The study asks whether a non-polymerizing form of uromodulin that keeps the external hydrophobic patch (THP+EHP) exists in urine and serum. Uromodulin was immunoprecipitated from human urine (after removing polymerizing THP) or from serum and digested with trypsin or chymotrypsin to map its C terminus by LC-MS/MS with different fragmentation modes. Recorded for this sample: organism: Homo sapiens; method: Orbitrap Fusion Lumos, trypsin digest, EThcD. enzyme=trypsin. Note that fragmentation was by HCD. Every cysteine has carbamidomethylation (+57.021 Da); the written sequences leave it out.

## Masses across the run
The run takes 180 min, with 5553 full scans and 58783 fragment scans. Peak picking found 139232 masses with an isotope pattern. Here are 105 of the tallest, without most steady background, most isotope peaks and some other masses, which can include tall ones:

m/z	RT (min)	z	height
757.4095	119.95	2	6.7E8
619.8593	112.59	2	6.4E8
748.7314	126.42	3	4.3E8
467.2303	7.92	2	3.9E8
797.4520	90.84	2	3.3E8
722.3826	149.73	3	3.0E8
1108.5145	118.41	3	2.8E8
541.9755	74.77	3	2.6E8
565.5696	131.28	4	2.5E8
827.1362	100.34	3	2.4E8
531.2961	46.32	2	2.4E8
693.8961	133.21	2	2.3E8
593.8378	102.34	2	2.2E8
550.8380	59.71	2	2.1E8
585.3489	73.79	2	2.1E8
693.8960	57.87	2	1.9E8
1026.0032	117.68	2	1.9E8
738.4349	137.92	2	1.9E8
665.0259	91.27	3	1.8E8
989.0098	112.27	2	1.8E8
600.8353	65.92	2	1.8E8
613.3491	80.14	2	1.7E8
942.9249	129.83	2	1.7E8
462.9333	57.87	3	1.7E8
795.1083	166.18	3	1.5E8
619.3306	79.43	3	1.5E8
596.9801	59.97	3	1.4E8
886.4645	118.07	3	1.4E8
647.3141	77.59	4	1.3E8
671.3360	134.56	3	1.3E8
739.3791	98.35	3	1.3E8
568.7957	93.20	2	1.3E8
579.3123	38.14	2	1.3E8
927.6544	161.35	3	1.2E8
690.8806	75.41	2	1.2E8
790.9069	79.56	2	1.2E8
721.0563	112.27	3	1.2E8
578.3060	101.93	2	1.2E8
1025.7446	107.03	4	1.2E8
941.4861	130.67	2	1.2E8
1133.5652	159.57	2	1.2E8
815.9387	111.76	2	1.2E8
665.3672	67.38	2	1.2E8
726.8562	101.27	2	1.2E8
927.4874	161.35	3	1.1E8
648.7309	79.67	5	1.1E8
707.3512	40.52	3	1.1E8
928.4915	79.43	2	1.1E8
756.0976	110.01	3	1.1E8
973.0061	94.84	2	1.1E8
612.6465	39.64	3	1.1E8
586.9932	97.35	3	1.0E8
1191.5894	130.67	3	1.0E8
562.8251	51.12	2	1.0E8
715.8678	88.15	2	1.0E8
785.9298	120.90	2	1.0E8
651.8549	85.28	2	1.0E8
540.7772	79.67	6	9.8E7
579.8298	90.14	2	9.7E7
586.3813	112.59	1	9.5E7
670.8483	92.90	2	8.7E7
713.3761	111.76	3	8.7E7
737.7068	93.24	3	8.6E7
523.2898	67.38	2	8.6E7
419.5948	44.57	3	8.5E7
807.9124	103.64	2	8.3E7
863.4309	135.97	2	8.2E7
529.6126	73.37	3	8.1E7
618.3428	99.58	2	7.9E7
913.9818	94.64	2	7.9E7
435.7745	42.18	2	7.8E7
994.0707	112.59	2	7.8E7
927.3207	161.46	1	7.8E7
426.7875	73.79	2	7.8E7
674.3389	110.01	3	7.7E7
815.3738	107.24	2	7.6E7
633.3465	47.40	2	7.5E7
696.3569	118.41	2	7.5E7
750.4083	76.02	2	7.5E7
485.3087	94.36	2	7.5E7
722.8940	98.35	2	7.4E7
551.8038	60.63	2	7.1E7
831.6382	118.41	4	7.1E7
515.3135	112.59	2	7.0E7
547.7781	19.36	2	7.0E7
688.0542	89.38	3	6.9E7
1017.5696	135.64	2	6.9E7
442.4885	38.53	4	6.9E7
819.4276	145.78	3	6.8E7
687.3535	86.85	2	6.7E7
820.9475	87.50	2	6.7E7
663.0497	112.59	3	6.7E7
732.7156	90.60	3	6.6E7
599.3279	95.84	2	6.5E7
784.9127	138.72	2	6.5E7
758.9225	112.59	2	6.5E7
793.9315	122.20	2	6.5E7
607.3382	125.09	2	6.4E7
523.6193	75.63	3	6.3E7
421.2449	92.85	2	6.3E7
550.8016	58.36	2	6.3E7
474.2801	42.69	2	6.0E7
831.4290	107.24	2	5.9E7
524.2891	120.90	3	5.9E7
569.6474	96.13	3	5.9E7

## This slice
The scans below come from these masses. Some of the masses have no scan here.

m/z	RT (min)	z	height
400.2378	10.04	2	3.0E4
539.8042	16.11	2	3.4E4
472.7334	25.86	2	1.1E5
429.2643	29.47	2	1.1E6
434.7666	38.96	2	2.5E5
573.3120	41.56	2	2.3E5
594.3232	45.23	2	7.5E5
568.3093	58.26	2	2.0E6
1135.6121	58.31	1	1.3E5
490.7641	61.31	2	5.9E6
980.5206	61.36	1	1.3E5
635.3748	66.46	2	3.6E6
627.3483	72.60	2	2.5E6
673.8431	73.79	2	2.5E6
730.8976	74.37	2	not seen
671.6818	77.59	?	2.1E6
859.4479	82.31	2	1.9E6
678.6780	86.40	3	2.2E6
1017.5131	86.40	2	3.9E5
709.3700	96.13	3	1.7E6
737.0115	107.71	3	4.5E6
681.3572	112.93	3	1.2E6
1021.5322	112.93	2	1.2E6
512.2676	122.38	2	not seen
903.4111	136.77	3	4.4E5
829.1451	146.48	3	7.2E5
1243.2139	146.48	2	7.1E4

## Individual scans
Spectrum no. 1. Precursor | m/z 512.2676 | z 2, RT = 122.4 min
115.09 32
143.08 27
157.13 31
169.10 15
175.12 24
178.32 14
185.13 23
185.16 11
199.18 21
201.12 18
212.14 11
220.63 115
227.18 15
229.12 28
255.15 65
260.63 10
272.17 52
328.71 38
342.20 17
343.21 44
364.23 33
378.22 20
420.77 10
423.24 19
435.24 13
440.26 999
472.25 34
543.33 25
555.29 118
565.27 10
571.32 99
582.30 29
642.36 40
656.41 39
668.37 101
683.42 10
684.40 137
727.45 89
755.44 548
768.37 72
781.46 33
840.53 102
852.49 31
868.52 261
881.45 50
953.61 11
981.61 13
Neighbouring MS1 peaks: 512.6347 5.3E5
Peptide candidates: {"(+43.01)-VLGEFPYR": "30%", "(+43.01)-VLGEFYPR": "10%"}
Peak assignments (top candidate): [(768.37, "y6"), (881.45, "y7"), (115.09, "a1"), (582.30, "y4"), (143.08, "b1"), (175.12, "y1"), (435.24, "y3"), (565.27, "y4-NH3")]

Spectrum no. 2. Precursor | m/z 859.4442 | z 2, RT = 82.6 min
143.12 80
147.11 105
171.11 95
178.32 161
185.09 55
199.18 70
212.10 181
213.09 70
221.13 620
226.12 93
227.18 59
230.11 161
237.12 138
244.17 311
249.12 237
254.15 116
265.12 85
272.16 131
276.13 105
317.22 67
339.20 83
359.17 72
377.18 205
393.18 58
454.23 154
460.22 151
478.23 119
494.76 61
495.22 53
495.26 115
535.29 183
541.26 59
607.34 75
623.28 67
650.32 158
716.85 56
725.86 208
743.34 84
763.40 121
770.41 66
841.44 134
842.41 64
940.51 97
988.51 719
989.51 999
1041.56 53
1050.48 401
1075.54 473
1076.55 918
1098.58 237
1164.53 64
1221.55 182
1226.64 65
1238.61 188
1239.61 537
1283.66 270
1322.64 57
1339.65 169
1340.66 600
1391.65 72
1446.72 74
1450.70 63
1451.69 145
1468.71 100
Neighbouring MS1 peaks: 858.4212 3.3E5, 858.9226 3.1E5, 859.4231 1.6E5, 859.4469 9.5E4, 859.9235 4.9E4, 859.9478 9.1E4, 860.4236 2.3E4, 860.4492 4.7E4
Peptide candidates: {"AVTYGQGTVAYSYIPK": "99%"}
Peak assignments: [(244.17, "y2"), (1283.66, "y12"), (1098.58, "y10"), (841.44, "y7"), (272.16, "b3"), (254.15, "b3-H2O"), (147.11, "y1"), (940.51, "y8"), (171.11, "b2"), (143.12, "a2"), (607.34, "y5"), (1446.72, "y13"), (770.41, "y6"), (1226.64, "y11"), (1041.56, "y9")]
Apparently also in the isolation window: TFQTYSPQIDSMAVK (2+), giving b2 249.12, y3 317.22, b3 377.18, b4 478.23, y5 535.29, y6 650.32, y7 763.40, y9 988.51, y10 1075.54, y11 1238.61, y12 1339.65

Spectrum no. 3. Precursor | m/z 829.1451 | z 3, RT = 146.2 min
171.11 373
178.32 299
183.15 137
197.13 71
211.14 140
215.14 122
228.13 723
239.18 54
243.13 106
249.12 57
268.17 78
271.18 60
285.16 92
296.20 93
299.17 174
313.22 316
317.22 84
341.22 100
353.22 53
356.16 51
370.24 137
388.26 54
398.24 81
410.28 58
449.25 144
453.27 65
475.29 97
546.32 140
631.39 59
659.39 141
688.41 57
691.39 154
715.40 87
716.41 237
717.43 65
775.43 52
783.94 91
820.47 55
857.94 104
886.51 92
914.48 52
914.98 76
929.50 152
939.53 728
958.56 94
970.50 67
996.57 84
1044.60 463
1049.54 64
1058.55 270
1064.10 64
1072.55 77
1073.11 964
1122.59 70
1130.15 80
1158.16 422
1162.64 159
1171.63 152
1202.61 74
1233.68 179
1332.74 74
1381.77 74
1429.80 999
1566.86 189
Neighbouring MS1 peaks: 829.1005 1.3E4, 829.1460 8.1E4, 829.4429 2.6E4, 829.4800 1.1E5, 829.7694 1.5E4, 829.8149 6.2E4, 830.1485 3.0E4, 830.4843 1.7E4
Peptide candidates: {"AVGLGPLPTLHPVAGFELGIASAGIK": "99%"}
Peak assignments: [(1429.80, "y15"), (1073.11, "y22^2+"), (939.53, "y19^2+"), (228.13, "b3"), (1044.60, "y21^2+"), (1158.16, "y24^2+"), (171.11, "b2"), (313.22, "a4"), (1566.86, "y16"), (1233.68, "y13"), (1162.64, "y12"), (449.25, "int PTLH"), (659.39, "int PLPTLH"), (546.32, "y6"), (211.14, "int PL"), (183.15, "int PL-CO"), (370.24, "y4-H2O"), (215.14, "int TL"), (243.13, "int EL"), (341.22, "b4"), (475.29, "y5"), (958.56, "y10"), (783.94, "y16^2+"), (715.40, "y15^2+"), (317.22, "y3"), (398.24, "b5"), (268.17, "int LGP"), (1332.74, "y14"), (197.13, "int PV"), (1064.10, "y22-H2O^2+"), (388.26, "y4")]

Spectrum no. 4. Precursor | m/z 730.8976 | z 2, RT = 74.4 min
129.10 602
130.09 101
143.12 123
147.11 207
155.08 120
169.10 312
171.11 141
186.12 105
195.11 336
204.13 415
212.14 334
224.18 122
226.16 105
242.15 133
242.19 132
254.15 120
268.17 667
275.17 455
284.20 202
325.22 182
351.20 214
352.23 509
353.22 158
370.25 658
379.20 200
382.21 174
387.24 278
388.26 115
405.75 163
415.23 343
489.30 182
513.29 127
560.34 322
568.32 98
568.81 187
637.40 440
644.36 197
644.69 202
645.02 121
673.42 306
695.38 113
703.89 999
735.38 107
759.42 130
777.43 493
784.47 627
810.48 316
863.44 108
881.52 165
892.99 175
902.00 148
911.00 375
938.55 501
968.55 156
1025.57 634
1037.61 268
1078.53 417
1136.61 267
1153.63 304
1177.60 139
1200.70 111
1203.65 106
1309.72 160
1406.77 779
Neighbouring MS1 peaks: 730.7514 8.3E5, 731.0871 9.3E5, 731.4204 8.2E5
Peptide candidates: {"AVLVSQQFEGLNR": "90%"}
Peak assignments: [(1078.53, "y9"), (284.20, "b3"), (171.11, "b2"), (1177.60, "y10"), (143.12, "a2"), (695.38, "y12^2+"), (863.44, "y7"), (735.38, "y6")]

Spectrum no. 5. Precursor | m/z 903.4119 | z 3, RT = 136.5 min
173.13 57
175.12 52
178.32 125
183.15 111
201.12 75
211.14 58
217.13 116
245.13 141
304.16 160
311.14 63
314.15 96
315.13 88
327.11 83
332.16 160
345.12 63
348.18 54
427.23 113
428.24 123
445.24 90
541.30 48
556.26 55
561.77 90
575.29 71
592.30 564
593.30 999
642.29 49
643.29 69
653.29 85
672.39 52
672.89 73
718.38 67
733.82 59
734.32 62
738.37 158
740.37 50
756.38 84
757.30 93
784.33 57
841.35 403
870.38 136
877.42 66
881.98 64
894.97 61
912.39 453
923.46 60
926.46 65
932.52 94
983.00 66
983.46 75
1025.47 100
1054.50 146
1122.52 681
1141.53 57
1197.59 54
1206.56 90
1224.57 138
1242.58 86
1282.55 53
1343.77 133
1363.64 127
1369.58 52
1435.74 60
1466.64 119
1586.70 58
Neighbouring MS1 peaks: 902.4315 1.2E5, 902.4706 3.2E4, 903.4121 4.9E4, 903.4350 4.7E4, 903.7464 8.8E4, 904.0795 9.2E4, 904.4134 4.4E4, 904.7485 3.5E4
Peptide candidates: {"MPEDFHILASTPSCPIAGMFSDER": "99%"}
Peak assignments: [(1122.52, "y10"), (912.39, "y8"), (841.35, "y7"), (304.16, "y2"), (1054.50, "b9"), (1224.57, "b11-H2O"), (870.38, "b7"), (1466.64, "y13"), (1025.47, "y9"), (757.30, "b6"), (561.77, "y10^2+"), (1242.58, "b11"), (653.29, "y5"), (327.11, "int PSC-H2O"), (983.46, "b8"), (345.12, "int PSC"), (734.32, "y13^2+ 13C"), (733.82, "y13^2+"), (1586.70, "b14"), (784.33, "y6"), (1141.53, "b10"), (1282.55, "y11"), (1369.58, "y12"), (175.12, "y1")]

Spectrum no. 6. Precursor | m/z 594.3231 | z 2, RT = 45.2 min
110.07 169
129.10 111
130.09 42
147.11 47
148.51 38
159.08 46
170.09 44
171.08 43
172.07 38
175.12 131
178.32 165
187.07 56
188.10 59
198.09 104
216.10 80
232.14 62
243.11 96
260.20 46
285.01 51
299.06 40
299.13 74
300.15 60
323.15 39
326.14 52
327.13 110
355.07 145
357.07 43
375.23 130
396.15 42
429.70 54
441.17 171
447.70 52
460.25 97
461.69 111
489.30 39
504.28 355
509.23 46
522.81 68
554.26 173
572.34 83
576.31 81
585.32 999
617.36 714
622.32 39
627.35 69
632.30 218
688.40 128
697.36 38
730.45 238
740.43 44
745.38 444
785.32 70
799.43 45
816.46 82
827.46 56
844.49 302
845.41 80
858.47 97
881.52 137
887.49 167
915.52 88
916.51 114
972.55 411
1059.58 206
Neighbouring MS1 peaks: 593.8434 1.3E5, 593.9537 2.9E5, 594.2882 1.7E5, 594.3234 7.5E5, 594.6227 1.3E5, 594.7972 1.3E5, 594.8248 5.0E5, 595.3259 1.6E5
Peptide candidates: {"QSGANIIETVR": "99%"}
Peak assignments: [(585.32, "parent-H2O^2+"), (617.36, "y5"), (972.55, "y9"), (504.28, "y4"), (844.49, "y7"), (730.45, "y6"), (1059.58, "y10"), (554.26, "b6-NH3"), (441.17, "b5-NH3"), (175.12, "y1"), (375.23, "y3"), (327.13, "b4-NH3"), (198.09, "b2-H2O"), (243.11, "int GAN"), (915.52, "y8"), (216.10, "b2"), (188.10, "a2"), (827.46, "y7-NH3"), (326.14, "b4-H2O")]

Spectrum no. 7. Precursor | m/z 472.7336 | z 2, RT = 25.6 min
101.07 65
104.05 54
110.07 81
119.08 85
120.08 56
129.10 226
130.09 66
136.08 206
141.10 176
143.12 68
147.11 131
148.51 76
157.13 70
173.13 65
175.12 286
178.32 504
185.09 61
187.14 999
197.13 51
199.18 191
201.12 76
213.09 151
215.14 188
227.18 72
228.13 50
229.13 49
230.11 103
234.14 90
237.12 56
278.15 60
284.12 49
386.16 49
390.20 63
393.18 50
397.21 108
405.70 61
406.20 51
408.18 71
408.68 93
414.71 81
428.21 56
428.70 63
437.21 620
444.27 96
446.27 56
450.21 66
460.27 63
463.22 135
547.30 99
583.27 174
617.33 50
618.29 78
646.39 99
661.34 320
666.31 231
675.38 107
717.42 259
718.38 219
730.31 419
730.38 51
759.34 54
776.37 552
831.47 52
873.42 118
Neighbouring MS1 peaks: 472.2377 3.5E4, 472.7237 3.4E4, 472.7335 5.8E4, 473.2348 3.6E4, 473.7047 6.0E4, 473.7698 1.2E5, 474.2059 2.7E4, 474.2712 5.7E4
Peptide candidates: {"APDNSWVR": "99%"}
Peak assignments: [(437.21, "y7^2+"), (776.37, "y6"), (661.34, "y5"), (175.12, "y1"), (141.10, "a2"), (873.42, "y7"), (547.30, "y4"), (460.27, "y3"), (428.70, "y7-NH3^2+"), (428.21, "y7-H2O^2+"), (759.34, "y6-NH3"), (284.12, "b3")]

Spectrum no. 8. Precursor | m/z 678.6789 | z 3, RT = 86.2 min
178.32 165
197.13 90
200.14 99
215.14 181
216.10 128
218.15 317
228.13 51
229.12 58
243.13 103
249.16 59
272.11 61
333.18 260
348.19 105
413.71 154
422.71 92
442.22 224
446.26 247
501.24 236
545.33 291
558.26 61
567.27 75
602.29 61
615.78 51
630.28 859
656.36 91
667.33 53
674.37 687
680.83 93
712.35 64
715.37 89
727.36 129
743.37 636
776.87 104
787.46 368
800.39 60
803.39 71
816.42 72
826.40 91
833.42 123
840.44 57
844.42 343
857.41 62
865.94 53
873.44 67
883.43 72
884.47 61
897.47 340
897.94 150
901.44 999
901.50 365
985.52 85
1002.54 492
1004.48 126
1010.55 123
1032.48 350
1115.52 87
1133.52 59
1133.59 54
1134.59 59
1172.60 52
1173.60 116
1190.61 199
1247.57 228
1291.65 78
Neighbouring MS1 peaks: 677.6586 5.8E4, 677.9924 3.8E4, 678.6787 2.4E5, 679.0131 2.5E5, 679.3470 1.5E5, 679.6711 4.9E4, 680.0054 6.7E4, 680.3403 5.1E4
Peptide candidates: {"RQTDELTGMTNIEVLDAK": "99%"}
Peak assignments: [(901.44, "b8"), (630.28, "b5"), (674.37, "y6"), (743.37, "b6"), (1002.54, "y9"), (787.46, "y7"), (901.50, "y8"), (1032.48, "b9"), (844.42, "b7"), (218.15, "y2"), (545.33, "y5"), (333.18, "y3"), (446.26, "y4"), (501.24, "b4"), (1247.57, "b11"), (442.22, "b8-H2O^2+"), (1190.61, "y11"), (215.14, "int LT"), (413.71, "b7-H2O^2+"), (216.10, "int TN"), (1004.48, "a9"), (243.13, "int EL"), (200.14, "y2-H2O"), (680.83, "b12^2+"), (422.71, "b7^2+"), (826.40, "b7-H2O"), (656.36, "y6-H2O"), (197.13, "int LT-H2O"), (715.37, "a6"), (1115.52, "b10-H2O"), (985.52, "y9-NH3"), (1291.65, "y12"), (567.27, "b10^2+"), (883.43, "b8-H2O"), (816.42, "a7"), (873.44, "a8"), (884.47, "y8-NH3"), (602.29, "a5"), (558.26, "b10-H2O^2+"), (1134.59, "y10 13C"), (1133.52, "b10"), (229.12, "int EV"), (1133.59, "y10"), (1172.60, "y11-H2O"), (615.78, "b11-NH3^2+"), (228.13, "int NI")]

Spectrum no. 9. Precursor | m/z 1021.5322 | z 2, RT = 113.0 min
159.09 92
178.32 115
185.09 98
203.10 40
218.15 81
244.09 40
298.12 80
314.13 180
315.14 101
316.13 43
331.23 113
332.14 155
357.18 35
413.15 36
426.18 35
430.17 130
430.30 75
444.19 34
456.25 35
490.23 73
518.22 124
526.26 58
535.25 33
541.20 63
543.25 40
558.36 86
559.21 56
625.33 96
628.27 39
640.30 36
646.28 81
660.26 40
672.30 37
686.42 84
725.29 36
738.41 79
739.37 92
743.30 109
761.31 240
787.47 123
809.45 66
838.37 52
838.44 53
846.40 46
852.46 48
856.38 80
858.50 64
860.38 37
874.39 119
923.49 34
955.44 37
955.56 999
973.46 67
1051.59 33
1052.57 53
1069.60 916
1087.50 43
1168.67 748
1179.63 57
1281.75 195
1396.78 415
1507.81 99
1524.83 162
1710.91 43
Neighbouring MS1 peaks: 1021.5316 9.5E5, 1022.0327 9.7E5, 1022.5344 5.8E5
Peptide candidates: {"TTEWQDIVNPATQQVLAK": "99%"}
Peak assignments: [(955.56, "y9"), (1069.60, "y10"), (1168.67, "y11"), (1396.78, "y13"), (761.31, "b6"), (1281.75, "y12"), (314.13, "b3-H2O"), (1524.83, "y14"), (332.14, "b3"), (430.17, "int WQD"), (518.22, "b4"), (787.47, "y7"), (874.39, "b7"), (331.23, "y3"), (743.30, "b6-H2O"), (315.14, "int WQ"), (1507.81, "y14-NH3"), (185.09, "b2-H2O"), (625.33, "int PATQQV"), (159.09, "imm. W"), (558.36, "y5"), (686.42, "y6"), (646.28, "b5"), (218.15, "y2"), (856.38, "b7-H2O"), (298.12, "int EW-H2O"), (430.30, "y4"), (490.23, "a4"), (973.46, "b8"), (858.50, "y8"), (526.26, "int PATQQ"), (559.21, "int EWQD"), (1052.57, "y10-NH3"), (846.40, "a7"), (1710.91, "y15"), (1087.50, "b9"), (316.13, "int EW"), (244.09, "int QD"), (543.25, "int WQDI"), (203.10, "b2"), (628.27, "b5-H2O"), (955.44, "b8-H2O"), (456.25, "int QDIV"), (357.18, "int QDI"), (426.18, "int EWQ-H2O"), (444.19, "int EWQ"), (1051.59, "y10-H2O")]

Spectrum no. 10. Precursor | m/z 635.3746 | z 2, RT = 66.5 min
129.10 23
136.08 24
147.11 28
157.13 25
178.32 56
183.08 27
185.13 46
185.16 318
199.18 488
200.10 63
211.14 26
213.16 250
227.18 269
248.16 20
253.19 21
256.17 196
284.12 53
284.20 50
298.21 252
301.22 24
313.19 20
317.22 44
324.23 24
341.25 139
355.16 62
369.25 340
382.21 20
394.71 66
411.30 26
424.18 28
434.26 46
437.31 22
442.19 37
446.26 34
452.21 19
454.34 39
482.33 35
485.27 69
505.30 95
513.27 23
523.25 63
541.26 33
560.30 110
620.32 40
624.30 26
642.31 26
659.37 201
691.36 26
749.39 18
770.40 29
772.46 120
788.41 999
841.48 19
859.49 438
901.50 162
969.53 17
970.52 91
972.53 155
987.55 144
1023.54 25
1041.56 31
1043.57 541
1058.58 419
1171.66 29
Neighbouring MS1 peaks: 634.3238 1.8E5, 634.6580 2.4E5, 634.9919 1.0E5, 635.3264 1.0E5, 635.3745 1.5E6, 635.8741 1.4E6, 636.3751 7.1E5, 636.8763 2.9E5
Peptide candidates: {"IIAALPADASVTK": "99%"}
Peak assignments: [(788.41, "y8"), (1043.57, "y11"), (199.18, "a2"), (369.25, "b4"), (227.18, "b2"), (298.21, "b3"), (256.17, "int IAA"), (901.50, "y9"), (972.53, "y10"), (341.25, "a4"), (505.30, "y5"), (394.71, "y8^2+"), (355.16, "int PADA"), (284.12, "int PAD"), (185.13, "int IA"), (434.26, "y4"), (620.32, "y6"), (454.34, "a5"), (442.19, "int PADAS"), (482.33, "b5"), (541.26, "int PADASV"), (770.40, "y8-H2O"), (147.11, "y1"), (691.36, "y7"), (211.14, "int LP"), (157.13, "int IA-CO"), (129.10, "y1-H2O"), (248.16, "y2")]

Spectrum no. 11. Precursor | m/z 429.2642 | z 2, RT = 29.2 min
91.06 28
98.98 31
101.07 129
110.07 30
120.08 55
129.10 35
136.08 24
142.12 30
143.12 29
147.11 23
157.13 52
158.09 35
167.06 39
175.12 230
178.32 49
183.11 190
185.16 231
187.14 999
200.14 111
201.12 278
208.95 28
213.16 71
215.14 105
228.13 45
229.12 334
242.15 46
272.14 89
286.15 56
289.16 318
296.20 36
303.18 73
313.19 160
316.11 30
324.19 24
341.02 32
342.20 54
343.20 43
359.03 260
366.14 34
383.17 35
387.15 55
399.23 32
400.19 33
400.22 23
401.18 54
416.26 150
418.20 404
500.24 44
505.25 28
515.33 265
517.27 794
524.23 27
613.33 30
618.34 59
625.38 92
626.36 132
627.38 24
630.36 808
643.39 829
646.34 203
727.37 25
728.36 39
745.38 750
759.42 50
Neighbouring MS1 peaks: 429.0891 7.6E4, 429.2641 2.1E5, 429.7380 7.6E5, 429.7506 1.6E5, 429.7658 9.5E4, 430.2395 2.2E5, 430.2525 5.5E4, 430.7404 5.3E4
Peptide candidates: {"TIQVLQR": "99%"}
Peak assignments: [(187.14, "a2"), (643.39, "y5"), (515.33, "y4"), (175.12, "y1"), (416.26, "y3"), (626.36, "y5-NH3"), (101.07, "imm. Q"), (215.14, "b2"), (303.18, "y2"), (286.15, "y2-NH3"), (343.20, "b3"), (158.09, "y1-NH3"), (399.23, "y3-NH3")]

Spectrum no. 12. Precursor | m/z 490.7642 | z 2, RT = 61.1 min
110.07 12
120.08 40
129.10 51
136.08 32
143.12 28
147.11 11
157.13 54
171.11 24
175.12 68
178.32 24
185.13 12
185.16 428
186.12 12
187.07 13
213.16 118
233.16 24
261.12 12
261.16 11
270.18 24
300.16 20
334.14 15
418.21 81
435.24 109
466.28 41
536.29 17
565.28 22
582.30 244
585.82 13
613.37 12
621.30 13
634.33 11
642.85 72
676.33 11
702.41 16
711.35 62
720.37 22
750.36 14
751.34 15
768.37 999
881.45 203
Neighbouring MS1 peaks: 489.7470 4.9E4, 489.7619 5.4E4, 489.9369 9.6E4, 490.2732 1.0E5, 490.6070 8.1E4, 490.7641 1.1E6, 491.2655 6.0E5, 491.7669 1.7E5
Peptide candidates: {"VLGEFPYR": "99%"}
Peak assignments: [(768.37, "y6"), (185.16, "a2"), (582.30, "y4"), (881.45, "y7"), (213.16, "b2"), (435.24, "y3"), (418.21, "y3-NH3"), (175.12, "y1"), (711.35, "y5"), (120.08, "imm. F"), (136.08, "imm. Y"), (143.12, "int LG-CO"), (171.11, "int LG"), (270.18, "b3"), (565.28, "y4-NH3"), (300.16, "int LGE"), (751.34, "y6-NH3"), (334.14, "int GEF"), (750.36, "y6-H2O"), (187.07, "int GE"), (261.12, "int PY")]

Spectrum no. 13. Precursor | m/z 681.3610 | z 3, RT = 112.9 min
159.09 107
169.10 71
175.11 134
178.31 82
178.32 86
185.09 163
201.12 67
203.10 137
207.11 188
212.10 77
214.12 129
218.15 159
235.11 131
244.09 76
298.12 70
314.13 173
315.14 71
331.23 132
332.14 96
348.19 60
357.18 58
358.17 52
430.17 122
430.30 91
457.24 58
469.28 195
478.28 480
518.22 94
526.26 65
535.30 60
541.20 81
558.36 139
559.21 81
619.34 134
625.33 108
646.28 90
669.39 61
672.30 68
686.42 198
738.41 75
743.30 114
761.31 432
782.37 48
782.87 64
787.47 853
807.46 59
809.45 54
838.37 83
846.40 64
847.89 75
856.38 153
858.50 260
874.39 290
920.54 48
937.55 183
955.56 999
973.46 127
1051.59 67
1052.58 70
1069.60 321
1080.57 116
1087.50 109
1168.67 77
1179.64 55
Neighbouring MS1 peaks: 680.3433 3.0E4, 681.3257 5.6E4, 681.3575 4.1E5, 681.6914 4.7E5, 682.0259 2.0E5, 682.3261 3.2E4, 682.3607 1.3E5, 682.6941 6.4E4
The same neutral mass as scan 9, in a different charge state and at about the same time. Recurring here: scan 9's y4, y5, y6, y7, y8, y9, y10 and y11.
Peptide candidates: {"TTEWQDIVNPATQQVLAK": "90%"}
Peak assignments: [(955.56, "y9"), (787.47, "y7"), (478.28, "y9^2+"), (761.31, "b6"), (1069.60, "y10"), (874.39, "b7"), (858.50, "y8"), (686.42, "y6"), (469.28, "y9-H2O^2+"), (937.55, "y9-H2O"), (314.13, "b3-H2O"), (185.09, "b2-H2O"), (218.15, "y2"), (856.38, "b7-H2O"), (558.36, "y5"), (203.10, "b2"), (175.11, "a2"), (331.23, "y3"), (214.12, "int VN"), (973.46, "b8"), (430.17, "int WQD"), (743.30, "b6-H2O"), (1087.50, "b9"), (625.33, "int PATQQV"), (159.09, "imm. W"), (332.14, "b3"), (518.22, "b4"), (430.30, "y4"), (646.28, "b5"), (559.21, "int EWQD"), (212.10, "int NP"), (1168.67, "y11"), (244.09, "int QD"), (315.14, "int WQ"), (169.10, "int PA"), (1052.58, "y10-NH3"), (201.12, "y2-NH3"), (1051.59, "y10-H2O"), (526.26, "int PATQQ"), (846.40, "a7"), (669.39, "y6-NH3"), (535.30, "y10^2+"), (357.18, "int QDI"), (457.24, "int TQQV"), (358.17, "int TQQ")]

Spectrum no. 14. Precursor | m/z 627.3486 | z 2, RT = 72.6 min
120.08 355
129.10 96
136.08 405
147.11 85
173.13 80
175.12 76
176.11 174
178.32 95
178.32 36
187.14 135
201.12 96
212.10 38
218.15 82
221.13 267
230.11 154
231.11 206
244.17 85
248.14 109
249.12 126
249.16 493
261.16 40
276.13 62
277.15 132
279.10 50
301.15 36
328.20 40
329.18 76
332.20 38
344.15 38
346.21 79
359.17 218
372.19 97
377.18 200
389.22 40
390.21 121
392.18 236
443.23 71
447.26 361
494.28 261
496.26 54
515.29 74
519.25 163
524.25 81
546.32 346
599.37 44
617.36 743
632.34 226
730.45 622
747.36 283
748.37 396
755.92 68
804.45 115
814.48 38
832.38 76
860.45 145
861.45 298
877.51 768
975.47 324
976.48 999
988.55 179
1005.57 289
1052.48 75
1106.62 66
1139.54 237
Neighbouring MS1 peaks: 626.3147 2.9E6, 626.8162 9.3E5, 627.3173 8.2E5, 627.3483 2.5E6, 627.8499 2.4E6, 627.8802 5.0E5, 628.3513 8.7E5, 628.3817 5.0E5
Peptide candidates: {"FTQFLAVTQAK": "99%"}
Peak assignments: [(877.51, "y8"), (617.36, "y6"), (730.45, "y7"), (447.26, "y4"), (120.08, "imm. F"), (546.32, "y5"), (1005.57, "y9"), (221.13, "a2"), (494.28, "y9-H2O^2+"), (359.17, "b3-H2O"), (231.11, "b2-H2O"), (377.18, "b3"), (988.55, "y9-NH3"), (230.11, "int TQ"), (249.12, "b2"), (248.14, "int QF-CO"), (129.10, "y1-H2O"), (201.12, "y2-NH3"), (147.11, "y1"), (218.15, "y2"), (524.25, "b4"), (346.21, "y3"), (329.18, "y3-NH3"), (1106.62, "y10"), (276.13, "int QF"), (496.26, "a4"), (328.20, "y3-H2O"), (389.22, "int QFL"), (261.16, "int FL"), (332.20, "int FLA"), (212.10, "int TQ-H2O"), (301.15, "int TQA")]
Apparently also in the isolation window: LYDLDIESGAR (2+), giving y1 175.12, b2 277.15, y4 390.21, b3 392.18, y5 519.25, y6 632.34, y7 747.36, y8 860.45, y9 975.47

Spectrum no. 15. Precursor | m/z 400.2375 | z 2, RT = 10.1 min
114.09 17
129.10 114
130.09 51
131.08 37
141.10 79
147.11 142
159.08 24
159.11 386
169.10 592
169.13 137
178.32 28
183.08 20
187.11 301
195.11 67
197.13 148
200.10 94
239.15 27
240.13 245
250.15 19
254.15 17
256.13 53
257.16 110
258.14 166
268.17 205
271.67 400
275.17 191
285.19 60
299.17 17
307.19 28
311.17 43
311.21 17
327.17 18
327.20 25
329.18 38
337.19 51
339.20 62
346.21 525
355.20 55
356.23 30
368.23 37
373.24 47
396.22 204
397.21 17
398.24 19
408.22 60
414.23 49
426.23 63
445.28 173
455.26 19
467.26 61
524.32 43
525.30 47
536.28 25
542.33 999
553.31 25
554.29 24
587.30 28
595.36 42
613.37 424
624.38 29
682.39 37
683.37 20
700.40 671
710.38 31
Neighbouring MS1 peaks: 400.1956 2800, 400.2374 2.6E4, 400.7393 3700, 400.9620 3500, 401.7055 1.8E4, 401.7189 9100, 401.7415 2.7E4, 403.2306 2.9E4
Peptide candidates: {"VSAPVAQK": "99%"}
Peak assignments: [(542.33, "y5"), (700.40, "y7"), (169.10, "b2-H2O"), (346.21, "y3"), (613.37, "y6"), (271.67, "y5^2+"), (159.11, "a2"), (187.11, "b2"), (240.13, "b3-H2O"), (268.17, "int APV"), (396.22, "int PVAQ"), (275.17, "y2"), (445.28, "y4"), (258.14, "b3"), (197.13, "int PV"), (147.11, "y1"), (169.13, "int PV-CO"), (129.10, "y1-H2O"), (257.16, "y2-H2O"), (200.10, "int AQ"), (339.20, "int APVA"), (355.20, "b4"), (256.13, "int SAP"), (130.09, "y1-NH3"), (337.19, "b4-H2O"), (525.30, "b6"), (329.18, "y3-NH3"), (682.39, "y7-H2O"), (131.08, "int SA-CO"), (307.19, "y6^2+"), (327.20, "a4"), (159.08, "int SA"), (683.37, "y7-NH3"), (299.17, "int VAQ")]

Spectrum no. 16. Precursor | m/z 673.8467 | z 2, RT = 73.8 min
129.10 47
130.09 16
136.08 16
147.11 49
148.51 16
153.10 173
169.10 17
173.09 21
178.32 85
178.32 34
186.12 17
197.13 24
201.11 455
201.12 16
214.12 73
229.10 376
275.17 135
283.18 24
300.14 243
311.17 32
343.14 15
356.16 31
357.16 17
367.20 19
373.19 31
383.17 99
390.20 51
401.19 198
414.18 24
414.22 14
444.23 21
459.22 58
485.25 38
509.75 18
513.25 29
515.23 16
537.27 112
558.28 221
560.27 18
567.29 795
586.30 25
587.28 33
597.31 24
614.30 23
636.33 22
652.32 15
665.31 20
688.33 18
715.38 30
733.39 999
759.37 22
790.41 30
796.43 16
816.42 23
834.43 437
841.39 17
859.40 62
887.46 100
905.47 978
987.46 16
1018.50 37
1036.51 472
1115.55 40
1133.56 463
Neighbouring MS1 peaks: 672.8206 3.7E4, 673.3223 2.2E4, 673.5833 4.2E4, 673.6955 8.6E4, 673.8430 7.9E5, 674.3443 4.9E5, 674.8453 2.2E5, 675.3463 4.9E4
Peptide candidates: {"GGVPMATPVFDGAK": "90%"}
Peak assignments: [(733.39, "y7"), (905.47, "y9"), (567.29, "y11^2+"), (1036.51, "y10"), (1133.56, "y11"), (201.11, "int PM-CO"), (834.43, "y8"), (229.10, "int PM"), (300.14, "int PMA"), (558.28, "y11-H2O^2+"), (401.19, "int PMAT"), (275.17, "y3"), (537.27, "y5"), (887.46, "y9-H2O"), (214.12, "b3"), (459.22, "int PVFD"), (390.20, "y4"), (147.11, "y1"), (129.10, "y1-H2O"), (1115.55, "y11-H2O"), (485.25, "a6"), (1018.50, "y10-H2O"), (587.28, "int PVFDGA"), (311.17, "b4"), (715.38, "y7-H2O"), (513.25, "b6"), (586.30, "a7"), (597.31, "int PMATPV"), (197.13, "int VP"), (283.18, "a4"), (816.42, "y8-H2O"), (614.30, "b7"), (636.33, "y6"), (173.09, "int AT"), (444.23, "y9-H2O^2+"), (367.20, "y7^2+"), (509.75, "y10-H2O^2+"), (186.12, "a3"), (201.12, "y2-NH3"), (130.09, "y1-NH3")]

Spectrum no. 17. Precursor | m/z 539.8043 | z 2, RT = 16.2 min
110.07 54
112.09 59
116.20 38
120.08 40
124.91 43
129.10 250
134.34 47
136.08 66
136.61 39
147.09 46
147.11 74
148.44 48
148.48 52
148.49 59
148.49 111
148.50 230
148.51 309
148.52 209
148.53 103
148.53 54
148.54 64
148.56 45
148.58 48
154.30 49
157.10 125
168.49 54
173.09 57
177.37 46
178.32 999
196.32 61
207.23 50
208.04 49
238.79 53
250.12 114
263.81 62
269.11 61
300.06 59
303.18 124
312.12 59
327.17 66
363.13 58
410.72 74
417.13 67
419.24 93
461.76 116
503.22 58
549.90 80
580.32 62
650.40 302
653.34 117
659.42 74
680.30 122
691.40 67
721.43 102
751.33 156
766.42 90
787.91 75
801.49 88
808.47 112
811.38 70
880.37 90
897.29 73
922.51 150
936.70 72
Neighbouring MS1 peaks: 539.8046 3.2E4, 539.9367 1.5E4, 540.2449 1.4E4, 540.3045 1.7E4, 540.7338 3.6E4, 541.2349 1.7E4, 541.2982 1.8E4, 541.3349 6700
Peptide candidates: {"GVNSAFTVRK": "99%"}
Peak assignments: [(650.40, "y5"), (129.10, "a2"), (922.51, "y8"), (157.10, "b2"), (461.76, "y8^2+"), (808.47, "y7"), (721.43, "y6"), (147.11, "y1"), (112.09, "imm. R-NH3"), (120.08, "imm. F")]

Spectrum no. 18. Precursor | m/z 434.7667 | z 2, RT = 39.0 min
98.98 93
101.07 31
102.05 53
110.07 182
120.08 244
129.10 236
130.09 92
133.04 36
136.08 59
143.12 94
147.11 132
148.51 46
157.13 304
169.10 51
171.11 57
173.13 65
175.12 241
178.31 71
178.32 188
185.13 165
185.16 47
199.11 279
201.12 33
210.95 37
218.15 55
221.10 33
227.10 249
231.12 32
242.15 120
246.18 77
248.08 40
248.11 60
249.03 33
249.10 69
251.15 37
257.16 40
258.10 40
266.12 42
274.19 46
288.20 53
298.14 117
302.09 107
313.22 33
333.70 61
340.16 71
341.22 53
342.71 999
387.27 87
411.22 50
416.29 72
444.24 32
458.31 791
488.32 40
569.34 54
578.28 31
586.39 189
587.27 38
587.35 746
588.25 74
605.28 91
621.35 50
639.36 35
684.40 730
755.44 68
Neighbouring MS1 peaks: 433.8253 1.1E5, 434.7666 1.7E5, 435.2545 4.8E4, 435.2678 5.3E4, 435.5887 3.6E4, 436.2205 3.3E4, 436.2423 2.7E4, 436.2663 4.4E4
Peptide candidates: {"LAPEAIVR": "95%"}
Peak assignments: [(342.71, "y6^2+"), (458.31, "y4"), (587.35, "y5"), (684.40, "y6"), (157.13, "a2"), (199.11, "int PE-CO"), (227.10, "int PE"), (175.12, "y1"), (185.13, "b2"), (298.14, "int APE"), (387.27, "y3"), (755.44, "y7"), (333.70, "y6-H2O^2+"), (569.34, "y5-H2O"), (102.05, "imm. E"), (169.10, "int AP"), (411.22, "b4"), (274.19, "y2"), (257.16, "y2-NH3")]

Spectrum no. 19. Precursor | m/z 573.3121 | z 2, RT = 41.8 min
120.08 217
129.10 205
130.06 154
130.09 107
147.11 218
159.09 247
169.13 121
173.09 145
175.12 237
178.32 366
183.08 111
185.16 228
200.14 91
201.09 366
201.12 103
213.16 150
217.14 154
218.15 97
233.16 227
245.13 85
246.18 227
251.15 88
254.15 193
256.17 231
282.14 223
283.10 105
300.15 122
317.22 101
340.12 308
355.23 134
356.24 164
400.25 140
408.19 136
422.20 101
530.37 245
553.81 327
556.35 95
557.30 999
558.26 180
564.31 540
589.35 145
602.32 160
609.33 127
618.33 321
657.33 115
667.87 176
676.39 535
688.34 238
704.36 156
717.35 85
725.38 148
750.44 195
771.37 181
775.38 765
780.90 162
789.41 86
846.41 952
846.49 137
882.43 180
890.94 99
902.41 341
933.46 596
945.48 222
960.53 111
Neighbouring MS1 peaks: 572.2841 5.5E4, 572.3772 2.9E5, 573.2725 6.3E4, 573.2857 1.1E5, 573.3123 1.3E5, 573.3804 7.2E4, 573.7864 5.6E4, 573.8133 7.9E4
Peptide candidates: {"QGNGLSTLEVK": "99%"}
Peak assignments: [(564.31, "parent-H2O^2+"), (676.39, "y6"), (340.12, "b4-NH3"), (246.18, "y2"), (147.11, "y1"), (129.10, "y1-H2O"), (882.43, "b9-H2O"), (589.35, "y5"), (846.49, "y8"), (960.53, "y9"), (130.09, "y1-NH3"), (283.10, "b3-NH3")]
Apparently also in the isolation window: IMMNVGNPDR (2+), giving y1 175.12, b2 245.13, y5 558.26, y6 657.33, y7 771.37, y8 902.41

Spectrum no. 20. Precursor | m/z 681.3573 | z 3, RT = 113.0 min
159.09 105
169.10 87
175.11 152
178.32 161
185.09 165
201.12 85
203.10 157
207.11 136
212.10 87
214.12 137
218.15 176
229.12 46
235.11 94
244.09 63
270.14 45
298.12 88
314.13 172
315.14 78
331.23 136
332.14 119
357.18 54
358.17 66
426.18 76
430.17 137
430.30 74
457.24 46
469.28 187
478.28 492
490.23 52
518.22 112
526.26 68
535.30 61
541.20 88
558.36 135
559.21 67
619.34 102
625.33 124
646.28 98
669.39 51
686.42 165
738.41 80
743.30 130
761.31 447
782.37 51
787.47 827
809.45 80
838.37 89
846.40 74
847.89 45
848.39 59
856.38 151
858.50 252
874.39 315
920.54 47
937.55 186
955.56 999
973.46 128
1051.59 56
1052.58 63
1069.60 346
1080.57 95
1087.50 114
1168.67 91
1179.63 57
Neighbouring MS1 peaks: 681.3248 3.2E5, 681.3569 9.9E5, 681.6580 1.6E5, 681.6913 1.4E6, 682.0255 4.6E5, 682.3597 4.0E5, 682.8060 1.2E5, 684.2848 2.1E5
The same neutral mass as scan 9, in a different charge state and at about the same time. Shared peaks include scan 9's y4, y5, y6, y7, y8, y9, y10 and y11.
Peptide candidates: {"TTEWQDIVNPATQQVLAK": "99%"}
Peak assignments: [(955.56, "y9"), (787.47, "y7"), (478.28, "y9^2+"), (761.31, "b6"), (1069.60, "y10"), (874.39, "b7"), (858.50, "y8"), (469.28, "y9-H2O^2+"), (937.55, "y9-H2O"), (218.15, "y2"), (314.13, "b3-H2O"), (185.09, "b2-H2O"), (686.42, "y6"), (203.10, "b2"), (175.11, "a2"), (856.38, "b7-H2O"), (430.17, "int WQD"), (214.12, "int VN"), (331.23, "y3"), (558.36, "y5"), (743.30, "b6-H2O"), (973.46, "b8"), (625.33, "int PATQQV"), (332.14, "b3"), (1087.50, "b9"), (518.22, "b4"), (159.09, "imm. W"), (646.28, "b5"), (1168.67, "y11"), (212.10, "int NP"), (169.10, "int PA"), (201.12, "y2-NH3"), (315.14, "int WQ"), (430.30, "y4"), (846.40, "a7"), (526.26, "int PATQQ"), (559.21, "int EWQD"), (358.17, "int TQQ"), (244.09, "int QD"), (1052.58, "y10-NH3"), (535.30, "y10^2+"), (1051.59, "y10-H2O"), (357.18, "int QDI"), (490.23, "a4"), (669.39, "y6-NH3"), (457.24, "int TQQV"), (229.12, "int DI"), (270.14, "int PAT")]

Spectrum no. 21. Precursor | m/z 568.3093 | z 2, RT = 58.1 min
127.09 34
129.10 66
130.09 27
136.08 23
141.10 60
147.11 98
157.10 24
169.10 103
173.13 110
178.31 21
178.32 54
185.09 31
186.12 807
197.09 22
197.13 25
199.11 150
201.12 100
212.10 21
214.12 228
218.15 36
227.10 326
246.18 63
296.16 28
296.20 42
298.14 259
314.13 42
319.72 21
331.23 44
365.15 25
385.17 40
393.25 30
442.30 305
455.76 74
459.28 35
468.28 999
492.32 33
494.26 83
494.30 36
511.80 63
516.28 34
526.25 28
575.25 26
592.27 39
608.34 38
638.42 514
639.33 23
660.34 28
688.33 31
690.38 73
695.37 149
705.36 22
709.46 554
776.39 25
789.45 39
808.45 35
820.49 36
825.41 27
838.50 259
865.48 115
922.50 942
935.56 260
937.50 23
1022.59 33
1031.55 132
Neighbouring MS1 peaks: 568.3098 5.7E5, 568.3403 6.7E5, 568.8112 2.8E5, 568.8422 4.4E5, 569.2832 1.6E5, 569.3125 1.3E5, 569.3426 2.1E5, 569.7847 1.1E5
Peptide candidates: {"NVGGLSNYLAK": "99%"}
Peak assignments: [(922.50, "y9"), (186.12, "a2"), (214.12, "b2"), (695.37, "y6"), (865.48, "y8"), (201.12, "y2-NH3"), (147.11, "y1"), (129.10, "y1-H2O"), (331.23, "y3"), (608.34, "y5"), (494.30, "y4"), (218.15, "y2"), (808.45, "y7"), (296.16, "y5-NH3^2+"), (130.09, "y1-NH3"), (365.15, "int SNY"), (136.08, "imm. Y"), (197.09, "b2-NH3")]
Apparently also in the isolation window: ISPEAPVPVVK (2+), giving y2 246.18, y4 442.30, y6 638.42, y7 709.46, y8 838.50, y9 935.56, y10 1022.59

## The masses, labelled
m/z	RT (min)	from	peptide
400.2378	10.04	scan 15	VSAPVAQK
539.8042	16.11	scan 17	GVNSAFTVRK
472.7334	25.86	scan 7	APDNSWVR
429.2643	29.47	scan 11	TIQVLQR
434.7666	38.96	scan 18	LAPEAIVR
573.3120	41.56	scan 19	QGNGLSTLEVK
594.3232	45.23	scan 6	QSGANIIETVR
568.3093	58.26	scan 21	NVGGLSNYLAK
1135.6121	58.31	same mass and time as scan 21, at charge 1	NVGGLSNYLAK
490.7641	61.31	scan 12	VLGEFPYR
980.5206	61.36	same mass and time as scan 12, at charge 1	VLGEFPYR
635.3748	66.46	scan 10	IIAALPADASVTK
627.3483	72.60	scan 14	FTQFLAVTQAK
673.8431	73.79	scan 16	GGVPMATPVFDGAK
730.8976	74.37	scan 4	AVLVSQQFEGLNR
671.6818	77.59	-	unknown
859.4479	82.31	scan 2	AVTYGQGTVAYSYIPK
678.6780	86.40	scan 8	RQTDELTGMTNIEVLDAK
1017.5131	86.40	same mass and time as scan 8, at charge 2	RQTDELTGMTNIEVLDAK
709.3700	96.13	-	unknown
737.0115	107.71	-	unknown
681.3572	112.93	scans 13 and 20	TTEWQDIVNPATQQVLAK
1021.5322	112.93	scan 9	TTEWQDIVNPATQQVLAK
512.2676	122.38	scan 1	(+43.01)-VLGEFPYR (only a guess)
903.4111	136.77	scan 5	MPEDFHILASTPSCPIAGMFSDER
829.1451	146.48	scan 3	AVGLGPLPTLHPVAGFELGIASAGIK
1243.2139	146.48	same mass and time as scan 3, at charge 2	AVGLGPLPTLHPVAGFELGIASAGIK